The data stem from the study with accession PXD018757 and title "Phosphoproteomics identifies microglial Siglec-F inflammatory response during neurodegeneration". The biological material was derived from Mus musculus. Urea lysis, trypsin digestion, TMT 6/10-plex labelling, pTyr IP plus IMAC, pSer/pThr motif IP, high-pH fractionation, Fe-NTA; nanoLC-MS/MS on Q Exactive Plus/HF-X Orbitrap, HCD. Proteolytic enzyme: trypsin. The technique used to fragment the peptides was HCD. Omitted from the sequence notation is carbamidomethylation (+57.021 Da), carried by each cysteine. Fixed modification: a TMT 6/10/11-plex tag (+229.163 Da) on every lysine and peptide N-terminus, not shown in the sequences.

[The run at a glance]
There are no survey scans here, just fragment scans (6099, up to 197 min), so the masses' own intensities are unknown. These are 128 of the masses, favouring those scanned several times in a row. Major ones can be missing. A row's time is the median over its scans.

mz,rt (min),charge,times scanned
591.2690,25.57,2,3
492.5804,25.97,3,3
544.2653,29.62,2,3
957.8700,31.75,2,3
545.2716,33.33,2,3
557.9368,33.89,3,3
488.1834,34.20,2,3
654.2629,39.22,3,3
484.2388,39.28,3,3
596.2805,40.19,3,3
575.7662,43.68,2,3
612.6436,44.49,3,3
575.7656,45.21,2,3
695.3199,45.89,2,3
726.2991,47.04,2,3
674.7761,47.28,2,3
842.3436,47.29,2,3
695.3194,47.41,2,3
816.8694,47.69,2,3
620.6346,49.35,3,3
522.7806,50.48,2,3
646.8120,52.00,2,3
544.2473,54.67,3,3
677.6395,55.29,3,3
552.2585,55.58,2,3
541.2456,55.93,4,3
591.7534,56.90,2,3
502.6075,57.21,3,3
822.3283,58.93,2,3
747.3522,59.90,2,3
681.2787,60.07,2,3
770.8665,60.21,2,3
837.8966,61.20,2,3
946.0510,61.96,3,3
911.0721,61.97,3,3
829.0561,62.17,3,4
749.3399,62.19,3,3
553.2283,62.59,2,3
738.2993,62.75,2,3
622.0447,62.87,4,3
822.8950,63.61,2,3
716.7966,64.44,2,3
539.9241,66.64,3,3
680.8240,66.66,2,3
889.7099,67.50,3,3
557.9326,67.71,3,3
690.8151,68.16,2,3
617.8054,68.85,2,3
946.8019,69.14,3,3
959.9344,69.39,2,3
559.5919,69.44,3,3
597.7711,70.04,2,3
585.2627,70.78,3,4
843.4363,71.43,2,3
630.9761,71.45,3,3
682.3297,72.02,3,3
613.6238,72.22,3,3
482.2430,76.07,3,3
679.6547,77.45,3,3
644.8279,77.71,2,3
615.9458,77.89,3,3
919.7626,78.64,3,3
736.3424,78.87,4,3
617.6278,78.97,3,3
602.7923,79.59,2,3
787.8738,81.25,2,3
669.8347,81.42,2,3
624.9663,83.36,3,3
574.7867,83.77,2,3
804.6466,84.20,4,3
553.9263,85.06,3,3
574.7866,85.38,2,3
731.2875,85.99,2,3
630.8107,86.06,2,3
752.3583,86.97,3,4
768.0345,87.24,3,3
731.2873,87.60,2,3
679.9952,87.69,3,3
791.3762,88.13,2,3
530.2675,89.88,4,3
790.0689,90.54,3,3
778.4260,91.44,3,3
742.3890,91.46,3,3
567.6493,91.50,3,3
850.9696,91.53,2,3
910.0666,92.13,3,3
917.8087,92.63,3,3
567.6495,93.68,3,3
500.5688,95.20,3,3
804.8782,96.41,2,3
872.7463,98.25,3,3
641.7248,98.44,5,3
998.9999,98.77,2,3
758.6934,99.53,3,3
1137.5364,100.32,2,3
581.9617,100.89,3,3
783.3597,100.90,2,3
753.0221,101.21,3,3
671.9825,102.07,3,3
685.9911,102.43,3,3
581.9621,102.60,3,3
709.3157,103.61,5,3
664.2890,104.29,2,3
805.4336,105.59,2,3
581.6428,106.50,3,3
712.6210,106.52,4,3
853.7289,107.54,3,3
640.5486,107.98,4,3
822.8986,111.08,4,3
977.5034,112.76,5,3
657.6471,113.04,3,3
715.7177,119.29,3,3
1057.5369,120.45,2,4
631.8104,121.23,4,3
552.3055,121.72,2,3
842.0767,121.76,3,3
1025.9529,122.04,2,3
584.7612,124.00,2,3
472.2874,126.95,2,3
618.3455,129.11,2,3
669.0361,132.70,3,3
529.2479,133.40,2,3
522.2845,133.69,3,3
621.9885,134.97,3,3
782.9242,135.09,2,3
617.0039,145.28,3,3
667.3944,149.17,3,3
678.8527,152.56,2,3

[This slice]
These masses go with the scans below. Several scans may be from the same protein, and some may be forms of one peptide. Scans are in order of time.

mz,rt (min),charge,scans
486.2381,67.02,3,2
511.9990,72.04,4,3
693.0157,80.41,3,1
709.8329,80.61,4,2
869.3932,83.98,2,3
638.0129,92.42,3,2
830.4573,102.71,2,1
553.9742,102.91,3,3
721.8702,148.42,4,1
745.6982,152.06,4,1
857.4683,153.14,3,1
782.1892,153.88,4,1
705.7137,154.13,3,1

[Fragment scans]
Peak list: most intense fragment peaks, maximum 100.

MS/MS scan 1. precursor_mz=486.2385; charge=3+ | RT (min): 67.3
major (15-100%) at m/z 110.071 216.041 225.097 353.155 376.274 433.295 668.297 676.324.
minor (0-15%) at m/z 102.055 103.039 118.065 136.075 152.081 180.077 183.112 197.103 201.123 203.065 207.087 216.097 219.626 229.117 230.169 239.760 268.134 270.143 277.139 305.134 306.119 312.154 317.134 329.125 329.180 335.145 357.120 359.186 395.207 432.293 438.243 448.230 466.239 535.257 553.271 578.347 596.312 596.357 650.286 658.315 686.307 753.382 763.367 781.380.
Proposed peptide: not identified

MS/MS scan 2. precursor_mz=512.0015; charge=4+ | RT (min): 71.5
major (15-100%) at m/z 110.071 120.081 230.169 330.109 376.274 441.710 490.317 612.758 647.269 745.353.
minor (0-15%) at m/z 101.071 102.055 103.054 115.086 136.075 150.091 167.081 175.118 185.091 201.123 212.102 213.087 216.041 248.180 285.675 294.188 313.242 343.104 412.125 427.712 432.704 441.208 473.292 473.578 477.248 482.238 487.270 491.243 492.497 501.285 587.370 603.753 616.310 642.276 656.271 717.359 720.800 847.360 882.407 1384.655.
Proposed peptide: AGEEEHVY[Phospho]SFPNK
Conf.: 0.90
Labelled peaks:
* 102.055 = imm. E
* 110.071 = imm. H
* 120.081 = imm. F
* 136.075 = imm. Y
* 212.102 = internal-PN
* 216.041 = imm. Y(ph)
* 230.169 = cleaved tag
* 285.675 = y3-NH3++
* 294.188 = y3++
* 343.104 = internal-VY[Phospho]
* 376.274 = y1+
* 432.704 = b6-H2O++
* 441.710 = b6++
* 473.292 = y2-NH3+
* 482.238 = b7-H2O++
* 487.270 = b3+
* 490.317 = y2+
* 491.243 = b7++
* 587.370 = y3+
* 603.753 = b8-H2O++
* 612.758 = b8++
* 616.310 = b4+
* 647.269 = b9-H2O++
* 656.271 = b9++
* 717.359 = a5+
* 720.800 = b10-H2O++
* 745.353 = b5+
* 882.407 = b6+

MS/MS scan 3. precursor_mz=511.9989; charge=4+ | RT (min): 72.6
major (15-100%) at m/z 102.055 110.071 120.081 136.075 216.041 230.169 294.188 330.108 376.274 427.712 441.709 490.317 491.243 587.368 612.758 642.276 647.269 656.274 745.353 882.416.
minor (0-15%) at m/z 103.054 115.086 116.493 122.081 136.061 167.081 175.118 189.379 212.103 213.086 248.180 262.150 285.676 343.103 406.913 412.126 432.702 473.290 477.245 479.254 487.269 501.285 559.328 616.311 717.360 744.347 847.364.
Same precursor as scan 2. Shared peaks include scan 2's b6++, b7++, b8++, b9++, y1+, y2+, y3+ and y3++.
Proposed peptide: AGEEEHVY[Phospho]SFPNK
Conf.: 0.99
Labelled peaks:
* 102.055 = imm. E
* 110.071 = imm. H
* 120.081 = imm. F
* 136.075 = imm. Y
* 212.103 = internal-PN
* 216.041 = imm. Y(ph)
* 230.169 = cleaved tag
* 285.676 = y3-NH3++
* 294.188 = y3++
* 343.103 = internal-VY[Phospho]
* 376.274 = y1+
* 432.702 = b6-H2O++
* 441.709 = b6++
* 473.290 = y2-NH3+
* 487.269 = b3+
* 490.317 = y2+
* 491.243 = b7++
* 587.368 = y3+
* 612.758 = b8++
* 616.311 = b4+
* 647.269 = b9-H2O++
* 656.274 = b9++
* 717.360 = a5+
* 745.353 = b5+
* 882.416 = b6+

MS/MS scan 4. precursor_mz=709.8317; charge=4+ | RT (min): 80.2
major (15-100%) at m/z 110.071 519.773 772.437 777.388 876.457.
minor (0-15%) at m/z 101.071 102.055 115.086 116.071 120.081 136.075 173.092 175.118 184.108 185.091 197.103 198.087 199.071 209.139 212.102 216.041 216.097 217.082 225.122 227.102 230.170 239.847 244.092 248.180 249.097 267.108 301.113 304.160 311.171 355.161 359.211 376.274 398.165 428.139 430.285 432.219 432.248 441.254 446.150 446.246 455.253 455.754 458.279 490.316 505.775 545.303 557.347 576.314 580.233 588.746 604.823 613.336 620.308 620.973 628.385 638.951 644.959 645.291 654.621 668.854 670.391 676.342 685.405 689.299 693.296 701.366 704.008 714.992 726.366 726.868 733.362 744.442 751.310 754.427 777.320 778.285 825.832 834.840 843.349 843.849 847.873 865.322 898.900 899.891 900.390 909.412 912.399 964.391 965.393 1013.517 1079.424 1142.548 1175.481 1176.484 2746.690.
Proposed peptide: EVVAGSHELGQDY[Phospho]EHVTMLQER
Conf.: 0.99
Labelled peaks:
* 101.071 = imm. Q
* 102.055 = imm. E
* 110.071 = imm. H
* 136.075 = imm. Y
* 175.118 = y1+
* 198.087 = internal-AGS-H2O
* 216.041 = imm. Y(ph)
* 216.097 = internal-AGS
* 230.170 = cleaved tag
* 244.092 = internal-QD
* 249.097 = internal-HE-H2O
* 267.108 = internal-HE
* 301.113 = internal-GQD
* 304.160 = y2+
* 359.211 = b1+
* 430.285 = a2+
* 432.219 = y3+
* 446.246 = b7-H2O++
* 455.253 = b7++
* 455.754 = b7++ isotope
* 458.279 = b2+
* 519.773 = b8++
* 545.303 = y4+
* 557.347 = b3+
* 576.314 = b9++
* 604.823 = b10++
* 628.385 = b4+
* 668.854 = b11++
* 676.342 = y5+
* 685.405 = b5+
* 693.296 = y10++
* 726.366 = b12++
* 726.868 = b12++ isotope
* 744.442 = a6+
* 754.427 = b6-H2O+
* 772.437 = b6+
* 777.388 = y6+
* 834.840 = y13-NH3++
* 843.349 = y13++
* 847.873 = b13++
* 876.457 = y7+
* 899.891 = y14++
* 900.390 = y14++ isotope
* 912.399 = b14++
* 1013.517 = y8+
* 1142.548 = y9+

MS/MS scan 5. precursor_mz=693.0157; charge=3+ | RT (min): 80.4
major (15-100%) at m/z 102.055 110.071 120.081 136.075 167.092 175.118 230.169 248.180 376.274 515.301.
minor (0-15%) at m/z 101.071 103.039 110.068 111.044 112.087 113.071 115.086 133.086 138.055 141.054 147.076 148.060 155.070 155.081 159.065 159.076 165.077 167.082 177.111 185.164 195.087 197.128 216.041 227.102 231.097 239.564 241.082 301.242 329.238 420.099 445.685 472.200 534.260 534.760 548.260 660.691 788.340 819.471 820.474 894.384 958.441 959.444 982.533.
Proposed peptide: VY[Phospho]ESIGHYGGETVK
Conf.: 0.90
Labelled peaks:
* 102.055 = imm. E
* 110.071 = imm. H
* 136.075 = imm. Y
* 216.041 = imm. Y(ph)
* 230.169 = cleaved tag
* 301.242 = a1+
* 329.238 = b1+
* 376.274 = y1+
* 548.260 = b7++
* 788.340 = b4+
* 819.471 = y6+
* 958.441 = b6+
* 982.533 = y7+

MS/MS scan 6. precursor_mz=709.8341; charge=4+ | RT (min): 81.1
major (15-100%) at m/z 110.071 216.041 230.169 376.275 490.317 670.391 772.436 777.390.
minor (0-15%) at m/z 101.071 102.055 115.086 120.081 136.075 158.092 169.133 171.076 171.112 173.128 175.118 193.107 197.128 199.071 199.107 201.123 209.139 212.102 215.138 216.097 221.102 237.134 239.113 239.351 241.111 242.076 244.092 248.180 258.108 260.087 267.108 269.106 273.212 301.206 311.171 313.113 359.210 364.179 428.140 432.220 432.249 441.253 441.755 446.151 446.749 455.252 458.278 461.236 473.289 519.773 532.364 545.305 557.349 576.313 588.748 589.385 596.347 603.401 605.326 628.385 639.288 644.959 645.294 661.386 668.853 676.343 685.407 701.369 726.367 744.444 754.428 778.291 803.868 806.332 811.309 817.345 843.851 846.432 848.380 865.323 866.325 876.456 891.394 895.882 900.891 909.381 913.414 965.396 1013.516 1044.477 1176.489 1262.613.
The same precursor as scan 4. Recurring here: that scan's b12++, y1+, y3+, y4+, y5+, y6+, y7+ and y8+.
Proposed peptide: EVVAGSHELGQDY[Phospho]EHVTMLQER
Conf.: 0.99
Labelled peaks:
* 101.071 = imm. Q
* 102.055 = imm. E
* 110.071 = imm. H
* 136.075 = imm. Y
* 158.092 = y1-NH3+
* 175.118 = y1+
* 216.041 = imm. Y(ph)
* 216.097 = internal-AGS
* 230.169 = cleaved tag
* 359.210 = b1+
* 432.220 = y3+
* 455.252 = b7++
* 458.278 = b2+
* 519.773 = b8++
* 545.305 = y4+
* 557.349 = b3+
* 576.313 = b9++
* 628.385 = b4+
* 668.853 = b11++
* 676.343 = y5+
* 685.407 = b5+
* 726.367 = b12++
* 744.444 = a6+
* 754.428 = b6-H2O+
* 772.436 = b6+
* 777.390 = y6+
* 806.332 = y12-NH3++
* 876.456 = y7+
* 1013.516 = y8+

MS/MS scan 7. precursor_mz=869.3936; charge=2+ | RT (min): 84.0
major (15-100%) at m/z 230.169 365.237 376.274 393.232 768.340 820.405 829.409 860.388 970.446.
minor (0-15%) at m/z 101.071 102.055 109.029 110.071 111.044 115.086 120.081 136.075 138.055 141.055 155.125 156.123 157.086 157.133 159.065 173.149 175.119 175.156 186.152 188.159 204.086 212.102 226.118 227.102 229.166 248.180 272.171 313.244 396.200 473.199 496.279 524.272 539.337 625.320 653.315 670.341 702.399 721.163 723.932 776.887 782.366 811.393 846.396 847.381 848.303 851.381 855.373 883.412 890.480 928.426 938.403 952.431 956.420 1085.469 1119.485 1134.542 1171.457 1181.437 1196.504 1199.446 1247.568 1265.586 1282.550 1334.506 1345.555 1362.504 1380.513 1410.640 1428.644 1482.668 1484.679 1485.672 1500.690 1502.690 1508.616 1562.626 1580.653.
Proposed peptide: YMEDSTY[Phospho]YK
Conf.: 0.99
Labelled peaks:
* 102.055 = imm. E
* 136.075 = imm. Y
* 230.169 = cleaved tag
* 365.237 = a1+
* 376.274 = y1+
* 393.232 = b1+
* 496.279 = a2+
* 524.272 = b2+
* 539.337 = y2+
* 625.320 = a3+
* 653.315 = b3+
* 768.340 = b4+
* 782.366 = y3+
* 820.405 = p-H3PO4++
* 855.373 = b5+
* 860.388 = p-H2O++
* 883.412 = y4+
* 928.426 = a6+
* 938.403 = b6-H2O+
* 952.431 = y5-H2O+
* 956.420 = b6+
* 970.446 = y5+
* 1085.469 = y6+
* 1171.457 = a7+
* 1181.437 = b7-H2O+
* 1196.504 = y7-H2O+
* 1199.446 = b7+
* 1345.555 = y8+
* 1362.504 = b8+

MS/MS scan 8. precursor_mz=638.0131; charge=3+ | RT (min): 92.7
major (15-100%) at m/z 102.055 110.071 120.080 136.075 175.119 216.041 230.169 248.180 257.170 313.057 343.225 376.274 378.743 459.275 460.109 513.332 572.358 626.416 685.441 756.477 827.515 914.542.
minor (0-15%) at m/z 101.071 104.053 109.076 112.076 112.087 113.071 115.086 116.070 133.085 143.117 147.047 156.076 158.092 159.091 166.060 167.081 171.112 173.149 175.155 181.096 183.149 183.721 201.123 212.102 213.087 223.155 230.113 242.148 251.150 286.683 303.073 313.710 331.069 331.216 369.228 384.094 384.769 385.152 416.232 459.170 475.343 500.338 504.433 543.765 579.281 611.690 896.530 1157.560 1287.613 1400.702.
Proposed peptide: TQILAASY[Phospho]ELHK
Conf.: 0.98
Labelled peaks:
* 101.071 = imm. Q
* 102.055 = imm. E
* 110.071 = imm. H
* 136.075 = imm. Y
* 212.102 = internal-AAS-H2O
* 216.041 = imm. Y(ph)
* 223.155 = internal-LH-CO
* 230.113 = internal-AAS
* 230.169 = cleaved tag
* 242.148 = internal-QI
* 251.150 = internal-LH
* 257.170 = y2++
* 303.073 = internal-SY[Phospho]-CO
* 313.057 = internal-SY[Phospho]-H2O
* 313.710 = y3++
* 331.069 = internal-SY[Phospho]
* 331.216 = b1+
* 369.228 = y4-H2O++
* 376.274 = y1+
* 459.275 = b2+
* 460.109 = internal-SY[Phospho]E
* 513.332 = y2+
* 572.358 = b3+
* 626.416 = y3+
* 685.441 = b4+
* 756.477 = b5+
* 827.515 = b6+
* 896.530 = b7-H2O+
* 914.542 = b7+

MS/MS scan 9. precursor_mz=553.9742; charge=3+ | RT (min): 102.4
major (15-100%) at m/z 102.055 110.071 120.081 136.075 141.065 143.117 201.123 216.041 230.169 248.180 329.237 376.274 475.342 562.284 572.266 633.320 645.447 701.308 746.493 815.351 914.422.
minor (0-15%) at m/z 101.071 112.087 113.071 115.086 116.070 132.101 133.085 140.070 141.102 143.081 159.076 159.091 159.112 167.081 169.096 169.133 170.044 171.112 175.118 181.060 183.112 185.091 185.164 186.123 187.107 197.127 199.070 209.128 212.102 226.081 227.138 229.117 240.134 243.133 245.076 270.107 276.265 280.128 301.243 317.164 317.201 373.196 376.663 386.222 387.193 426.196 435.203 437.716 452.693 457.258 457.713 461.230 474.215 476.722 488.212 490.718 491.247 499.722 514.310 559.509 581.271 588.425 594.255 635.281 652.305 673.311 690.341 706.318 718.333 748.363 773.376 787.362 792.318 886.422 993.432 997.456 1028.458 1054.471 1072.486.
Proposed peptide: VY[Phospho]ENVTGLVK
Conf.: 0.99
Labelled peaks:
* 102.055 = imm. E
* 136.075 = imm. Y
* 141.065 = internal-TG-H2O
* 143.117 = internal-GL-CO
* 159.076 = internal-TG
* 171.112 = internal-GL
* 183.112 = internal-VT-H2O
* 201.123 = internal-VT
* 216.041 = imm. Y(ph)
* 230.169 = cleaved tag
* 301.243 = a1+
* 329.237 = b1+
* 376.274 = y1+
* 475.342 = y2+
* 572.266 = b2+
* 588.425 = y3+
* 645.447 = y4+
* 673.311 = a3+
* 701.308 = b3+
* 746.493 = y5+
* 815.351 = b4+
* 886.422 = a5+
* 914.422 = b5+
* 997.456 = b6-H2O+
* 1054.471 = b7-H2O+
* 1072.486 = b7+

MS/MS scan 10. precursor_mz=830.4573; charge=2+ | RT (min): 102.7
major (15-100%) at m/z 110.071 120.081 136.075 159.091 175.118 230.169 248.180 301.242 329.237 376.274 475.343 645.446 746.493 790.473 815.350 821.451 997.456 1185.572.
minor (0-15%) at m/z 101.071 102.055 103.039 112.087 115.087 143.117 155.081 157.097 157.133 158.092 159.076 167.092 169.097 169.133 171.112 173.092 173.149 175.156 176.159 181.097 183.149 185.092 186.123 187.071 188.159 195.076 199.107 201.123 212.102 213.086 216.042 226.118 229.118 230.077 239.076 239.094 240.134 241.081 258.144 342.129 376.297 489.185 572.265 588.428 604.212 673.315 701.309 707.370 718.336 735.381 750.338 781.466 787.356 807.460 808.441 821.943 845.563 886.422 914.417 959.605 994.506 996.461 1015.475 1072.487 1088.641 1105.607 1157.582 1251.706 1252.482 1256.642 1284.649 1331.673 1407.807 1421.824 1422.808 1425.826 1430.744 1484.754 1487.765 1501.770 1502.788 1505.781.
The same neutral mass as scan 9, at another charge and at about the same time. Recurring here: scan 9's b4+, b5+, b7+, y1+, y2+, y3+, y4+ and y5+.
Proposed peptide: VY[Phospho]ENVTGLVK
Conf.: 0.99
Labelled peaks:
* 102.055 = imm. E
* 136.075 = imm. Y
* 143.117 = internal-GL-CO
* 159.076 = internal-TG
* 171.112 = internal-GL
* 201.123 = internal-VT
* 216.042 = imm. Y(ph)
* 230.169 = cleaved tag
* 240.134 = internal-VTG-H2O
* 258.144 = internal-VTG
* 301.242 = a1+
* 329.237 = b1+
* 376.274 = y1+
* 475.343 = y2+
* 572.265 = b2+
* 588.428 = y3+
* 645.446 = y4+
* 673.315 = a3+
* 701.309 = b3+
* 746.493 = y5+
* 781.466 = p-H3PO4++
* 787.356 = a4+
* 815.350 = b4+
* 821.451 = p-H2O++
* 821.943 = p-NH3++
* 845.563 = y6+
* 886.422 = a5+
* 914.417 = b5+
* 959.605 = y7+
* 997.456 = b6-H2O+
* 1015.475 = b6+
* 1072.487 = b7+
* 1088.641 = y8+
* 1157.582 = a8+
* 1185.572 = b8+
* 1256.642 = a9+
* 1284.649 = b9+
* 1331.673 = y9+

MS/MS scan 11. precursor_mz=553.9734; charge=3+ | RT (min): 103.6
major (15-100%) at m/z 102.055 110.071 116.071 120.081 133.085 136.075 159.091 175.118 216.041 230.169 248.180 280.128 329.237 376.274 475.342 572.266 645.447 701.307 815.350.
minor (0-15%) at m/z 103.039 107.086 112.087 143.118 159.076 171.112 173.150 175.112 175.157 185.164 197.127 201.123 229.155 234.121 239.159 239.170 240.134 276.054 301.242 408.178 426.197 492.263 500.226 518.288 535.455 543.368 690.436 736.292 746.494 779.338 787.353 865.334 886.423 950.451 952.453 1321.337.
The same neutral mass as scan 10, at another charge. Recurring here: that scan's b1+, b2+, b3+, b4+, y1+, y2+, y4+ and y5+.
Proposed peptide: VY[Phospho]ENVTGLVK
Conf.: 0.99
Labelled peaks:
* 102.055 = imm. E
* 136.075 = imm. Y
* 143.118 = internal-GL-CO
* 159.076 = internal-TG
* 171.112 = internal-GL
* 201.123 = internal-VT
* 216.041 = imm. Y(ph)
* 230.169 = cleaved tag
* 301.242 = a1+
* 329.237 = b1+
* 376.274 = y1+
* 475.342 = y2+
* 572.266 = b2+
* 645.447 = y4+
* 701.307 = b3+
* 746.494 = y5+
* 787.353 = a4+
* 815.350 = b4+

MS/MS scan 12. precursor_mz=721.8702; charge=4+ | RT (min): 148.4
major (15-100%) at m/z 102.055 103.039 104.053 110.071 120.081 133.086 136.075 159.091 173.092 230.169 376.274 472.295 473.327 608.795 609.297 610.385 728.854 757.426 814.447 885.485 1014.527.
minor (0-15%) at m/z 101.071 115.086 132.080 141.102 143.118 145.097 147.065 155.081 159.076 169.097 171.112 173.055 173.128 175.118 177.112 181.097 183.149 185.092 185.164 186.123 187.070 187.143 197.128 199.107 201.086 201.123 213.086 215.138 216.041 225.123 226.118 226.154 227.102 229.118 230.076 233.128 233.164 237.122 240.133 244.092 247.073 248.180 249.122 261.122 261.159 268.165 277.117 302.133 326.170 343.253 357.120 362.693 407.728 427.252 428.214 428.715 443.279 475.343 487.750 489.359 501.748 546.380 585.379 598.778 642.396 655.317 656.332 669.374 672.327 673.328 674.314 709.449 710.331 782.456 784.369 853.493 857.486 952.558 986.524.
Proposed peptide: IEIGDGAELTAEFLY[Phospho]DEVHPK
Conf.: 0.90
Labelled peaks:
* 102.055 = imm. E
* 110.071 = imm. H
* 120.081 = imm. F
* 136.075 = imm. Y
* 143.118 = internal-IG-CO
* 145.097 = internal-TA-CO
* 155.081 = internal-TA-H2O
* 171.112 = internal-IG
* 173.055 = internal-GD
* 173.092 = internal-TA
* 187.143 = internal-LT-CO
* 197.128 = internal-LT-H2O
* 201.086 = internal-AE
* 201.123 = internal-EV-CO
* 215.138 = internal-LT
* 216.041 = imm. Y(ph)
* 229.118 = internal-EV
* 230.076 = internal-GDG
* 230.169 = cleaved tag
* 233.164 = internal-FL-CO
* 244.092 = internal-DGA
* 249.122 = internal-EF-CO
* 261.159 = internal-FL
* 277.117 = internal-EF
* 302.133 = internal-TAE
* 343.253 = b1+
* 357.120 = internal-LY[Phospho]
* 376.274 = y1+
* 472.295 = b2+
* 473.327 = y2+
* 585.379 = b3+
* 598.778 = y7++
* 610.385 = y3+
* 642.396 = b4+
* 655.317 = y8++
* 709.449 = y4+
* 728.854 = y9++
* 757.426 = b5+
* 784.369 = y10-H2O++
* 814.447 = b6+
* 857.486 = a7+
* 885.485 = b7+
* 1014.527 = b8+

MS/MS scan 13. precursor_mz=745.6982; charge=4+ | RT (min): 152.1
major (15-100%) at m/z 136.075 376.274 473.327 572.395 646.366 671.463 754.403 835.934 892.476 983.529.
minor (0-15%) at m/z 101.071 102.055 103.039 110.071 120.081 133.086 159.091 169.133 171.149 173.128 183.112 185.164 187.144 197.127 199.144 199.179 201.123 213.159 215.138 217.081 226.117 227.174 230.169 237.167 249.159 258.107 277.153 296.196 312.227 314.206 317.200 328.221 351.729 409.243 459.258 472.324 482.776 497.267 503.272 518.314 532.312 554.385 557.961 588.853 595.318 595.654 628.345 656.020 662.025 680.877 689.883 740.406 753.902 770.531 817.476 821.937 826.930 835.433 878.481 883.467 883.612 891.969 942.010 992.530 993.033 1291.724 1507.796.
Proposed peptide: KDDFVLDSEYLVTLLVVVPK
Conf.: 0.90
Labelled peaks:
* 102.055 = imm. E
* 120.081 = imm. F
* 136.075 = imm. Y
* 169.133 = internal-VP-CO
* 171.149 = internal-VV-CO
* 173.128 = internal-VT-CO
* 183.112 = internal-VT-H2O
* 185.164 = internal-VL-CO
* 187.144 = internal-TL-CO
* 197.127 = internal-VP
* 199.144 = internal-VV
* 199.179 = internal-LL-CO
* 201.123 = internal-VT
* 213.159 = internal-VL
* 215.138 = internal-TL
* 217.081 = internal-SE
* 227.174 = internal-LL
* 230.169 = cleaved tag
* 237.167 = y2++
* 249.159 = internal-YL-CO
* 277.153 = internal-YL
* 296.196 = internal-VVP
* 312.227 = internal-LVV
* 314.206 = internal-LVT
* 328.221 = internal-TLL
* 351.729 = b2++
* 376.274 = y1+
* 409.243 = b3++
* 473.327 = y2+
* 482.776 = b4++
* 532.312 = b5++
* 554.385 = y3-H2O+
* 572.395 = y3+
* 588.853 = b6++
* 646.366 = b7++
* 671.463 = y4+
* 680.877 = b8-H2O++
* 689.883 = b8++
* 754.403 = b9++
* 770.531 = y5+
* 817.476 = b3+
* 826.930 = b10-H2O++
* 835.934 = b10++
* 883.467 = b11-H2O++
* 883.612 = y6+
* 892.476 = b11++
* 942.010 = b12++
* 983.529 = b13-H2O++
* 992.530 = b13++
* 993.033 = b13++ isotope
* 1291.724 = b7+
* 1507.796 = b9+

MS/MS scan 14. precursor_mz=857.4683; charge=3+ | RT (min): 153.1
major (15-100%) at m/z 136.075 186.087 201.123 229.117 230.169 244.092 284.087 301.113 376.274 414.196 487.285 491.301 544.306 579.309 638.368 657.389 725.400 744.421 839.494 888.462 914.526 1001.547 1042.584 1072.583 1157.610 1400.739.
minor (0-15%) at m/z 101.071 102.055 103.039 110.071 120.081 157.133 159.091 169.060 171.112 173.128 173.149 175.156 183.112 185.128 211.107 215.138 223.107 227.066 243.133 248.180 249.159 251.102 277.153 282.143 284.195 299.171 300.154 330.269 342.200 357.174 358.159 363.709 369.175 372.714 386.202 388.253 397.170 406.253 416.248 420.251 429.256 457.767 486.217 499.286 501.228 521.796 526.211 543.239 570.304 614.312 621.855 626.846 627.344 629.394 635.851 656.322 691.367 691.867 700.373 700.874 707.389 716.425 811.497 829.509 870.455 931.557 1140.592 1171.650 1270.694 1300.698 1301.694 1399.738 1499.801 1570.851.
Proposed peptide: WAGLSIGQDIEVALYSFDK
Conf.: 0.99
Labelled peaks:
* 101.071 = imm. Q
* 102.055 = imm. E
* 120.081 = imm. F
* 136.075 = imm. Y
* 157.133 = internal-AL-CO
* 159.091 = imm. W
* 171.112 = internal-GL
* 173.128 = internal-LS-CO
* 183.112 = internal-LS-H2O
* 185.128 = internal-AL
* 186.087 = internal-GQ
* 201.123 = internal-LS
* 215.138 = internal-IE-CO
* 223.107 = internal-YS-CO
* 229.117 = internal-DI
* 230.169 = cleaved tag
* 243.133 = internal-IE
* 244.092 = internal-QD
* 249.159 = internal-LY-CO
* 251.102 = internal-YS
* 277.153 = internal-LY
* 282.143 = internal-EVA-H2O
* 284.195 = internal-VAL
* 299.171 = internal-IGQ
* 300.154 = internal-EVA
* 301.113 = internal-GQD
* 342.200 = internal-IEV
* 357.174 = internal-QDI
* 358.159 = internal-DIE
* 376.274 = y1+
* 386.202 = internal-SIGQ
* 388.253 = a1+
* 414.196 = internal-IGQD
* 416.248 = b1+
* 486.217 = internal-QDIE
* 487.285 = b2+
* 491.301 = y2+
* 544.306 = b3+
* 629.394 = a4+
* 638.368 = y3+
* 657.389 = b4+
* 707.389 = y10++
* 716.425 = a5+
* 725.400 = y4+
* 744.421 = b5+
* 839.494 = b6-H2O+
* 870.455 = y5-H2O+
* 888.462 = y5+
* 914.526 = b7+
* 1001.547 = y6+
* 1042.584 = b8+
* 1072.583 = y7+
* 1140.592 = b9-NH3+
* 1157.610 = b9+
* 1171.650 = y8+
* 1270.694 = b10+
* 1300.698 = y9+
* 1301.694 = y9+ isotope
* 1399.738 = b11+
* 1400.739 = b11+ isotope

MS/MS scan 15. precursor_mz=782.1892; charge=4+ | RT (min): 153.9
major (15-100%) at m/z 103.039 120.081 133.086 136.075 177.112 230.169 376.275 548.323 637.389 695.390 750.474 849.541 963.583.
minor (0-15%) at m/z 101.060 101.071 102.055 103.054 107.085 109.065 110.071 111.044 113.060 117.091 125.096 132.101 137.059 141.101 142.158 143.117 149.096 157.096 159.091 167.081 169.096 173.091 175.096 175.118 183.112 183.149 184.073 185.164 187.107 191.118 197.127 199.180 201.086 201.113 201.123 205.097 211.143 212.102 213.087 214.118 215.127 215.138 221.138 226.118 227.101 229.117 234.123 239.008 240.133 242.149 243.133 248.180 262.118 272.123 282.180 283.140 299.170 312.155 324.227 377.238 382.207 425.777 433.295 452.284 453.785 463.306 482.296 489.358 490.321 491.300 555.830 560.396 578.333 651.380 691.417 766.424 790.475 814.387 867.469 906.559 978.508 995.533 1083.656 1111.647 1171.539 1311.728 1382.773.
Proposed peptide: FLFLVGGFAEAPLLQQAVQTAFGDK
Conf.: 0.99
Labelled peaks:
* 101.071 = imm. Q
* 102.055 = imm. E
* 120.081 = imm. F
* 214.118 = internal-VGG
* 230.169 = cleaved tag
* 262.118 = internal-GGF
* 272.123 = internal-AEA
* 282.180 = internal-APL
* 299.170 = internal-QAV
* 324.227 = internal-PLL
* 376.275 = y1+
* 377.238 = b1+
* 452.284 = internal-PLLQ
* 490.321 = b2+
* 491.300 = y2+
* 548.323 = y3+
* 637.389 = b3+
* 651.380 = internal-PLLQQA
* 695.390 = y4+
* 750.474 = b4+
* 766.424 = y5+
* 849.541 = b5+
* 867.469 = y6+
* 906.559 = b6+
* 963.583 = b7+
* 978.508 = y7-NH3+
* 995.533 = y7+

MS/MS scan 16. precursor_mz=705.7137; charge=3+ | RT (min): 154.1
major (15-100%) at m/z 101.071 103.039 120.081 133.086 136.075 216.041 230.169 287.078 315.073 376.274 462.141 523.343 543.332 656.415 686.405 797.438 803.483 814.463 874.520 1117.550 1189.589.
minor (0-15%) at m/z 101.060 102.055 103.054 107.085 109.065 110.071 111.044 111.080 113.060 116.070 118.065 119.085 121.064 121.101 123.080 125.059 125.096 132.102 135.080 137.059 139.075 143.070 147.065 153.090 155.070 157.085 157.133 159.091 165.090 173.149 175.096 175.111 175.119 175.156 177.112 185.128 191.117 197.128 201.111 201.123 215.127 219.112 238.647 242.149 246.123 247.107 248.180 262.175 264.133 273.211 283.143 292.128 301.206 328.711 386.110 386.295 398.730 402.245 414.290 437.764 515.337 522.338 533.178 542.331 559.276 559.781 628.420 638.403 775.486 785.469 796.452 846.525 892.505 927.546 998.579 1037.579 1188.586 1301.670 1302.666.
Proposed peptide: ALEIFAY[Phospho]ALQYFK
Conf.: 0.99
Labelled peaks:
* 101.071 = imm. Q
* 102.055 = imm. E
* 120.081 = imm. F
* 136.075 = imm. Y
* 157.133 = internal-AL-CO
* 185.128 = internal-AL
* 191.117 = internal-FA-CO
* 216.041 = imm. Y(ph)
* 219.112 = internal-FA
* 230.169 = cleaved tag
* 242.149 = internal-LQ
* 262.175 = y2++
* 264.133 = internal-QY-CO
* 273.211 = a1+
* 287.078 = internal-AY[Phospho]-CO
* 292.128 = internal-QY
* 301.206 = b1+
* 315.073 = internal-AY[Phospho]
* 376.274 = y1+
* 386.110 = internal-AY[Phospho]A
* 386.295 = a2+
* 414.290 = b2+
* 462.141 = internal-FAY[Phospho]
* 515.337 = a3+
* 523.343 = y2+
* 533.178 = internal-FAY[Phospho]A
* 543.332 = b3+
* 628.420 = a4+
* 638.403 = b4-H2O+
* 656.415 = b4+
* 686.405 = y3+
* 775.486 = a5+
* 785.469 = b5-H2O+
* 796.452 = y4-H2O+
* 797.438 = y4-NH3+
* 803.483 = b5+
* 814.463 = y4+
* 846.525 = a6+
* 874.520 = b6+
* 927.546 = y5+
* 998.579 = y6+
* 1117.550 = b7+
* 1188.586 = b8+
* 1189.589 = b8+ isotope
* 1301.670 = b9+

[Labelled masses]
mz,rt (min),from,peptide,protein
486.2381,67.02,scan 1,unknown,-
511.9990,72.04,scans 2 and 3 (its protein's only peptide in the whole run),AGEEEHVY[Phospho]SFPNK,Pxn (rests on one peptide)
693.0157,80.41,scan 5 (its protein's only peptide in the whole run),VY[Phospho]ESIGHYGGETVK,Pals1 (rests on one peptide)
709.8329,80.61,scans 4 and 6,EVVAGSHELGQDY[Phospho]EHVTMLQER,Sptbn1
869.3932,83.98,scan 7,YMEDSTY[Phospho]YK,Ptk2
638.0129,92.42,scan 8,TQILAASY[Phospho]ELHK,Sptbn1
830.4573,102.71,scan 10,VY[Phospho]ENVTGLVK,Ptk2
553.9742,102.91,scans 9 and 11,VY[Phospho]ENVTGLVK,Ptk2
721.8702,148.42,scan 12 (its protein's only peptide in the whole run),IEIGDGAELTAEFLY[Phospho]DEVHPK,Twf2 (rests on one peptide)
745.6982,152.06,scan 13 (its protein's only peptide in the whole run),KDDFVLDSEYLVTLLVVVPK,Atp6v1c1 (rests on one peptide)
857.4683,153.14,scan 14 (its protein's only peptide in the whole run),WAGLSIGQDIEVALYSFDK,Nsf (rests on one peptide)
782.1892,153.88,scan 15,FLFLVGGFAEAPLLQQAVQTAFGDK,Hspa12a
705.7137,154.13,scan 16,ALEIFAY[Phospho]ALQYFK,Hspa12a

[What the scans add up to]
- Scans 4, 6 and 8: 2 peptides of Spectrin beta chain, non-erythrocytic 1 (Sptbn1, Q62261). These scans cover residues 1718-1739 and 1798-1809 of its 2363 residues.
- Scans 7, 9, 10 and 11: 2 peptides of Focal adhesion kinase 1 (Ptk2, P34152). These scans cover residues 570-578 and 924-933 of its 1052 residues.
- Scans 15 and 16: 2 peptides of Heat shock 70 kDa protein 12A (Hspa12a, Q8K0U4). These scans cover residues 165-177 and 477-501 of its 675 residues.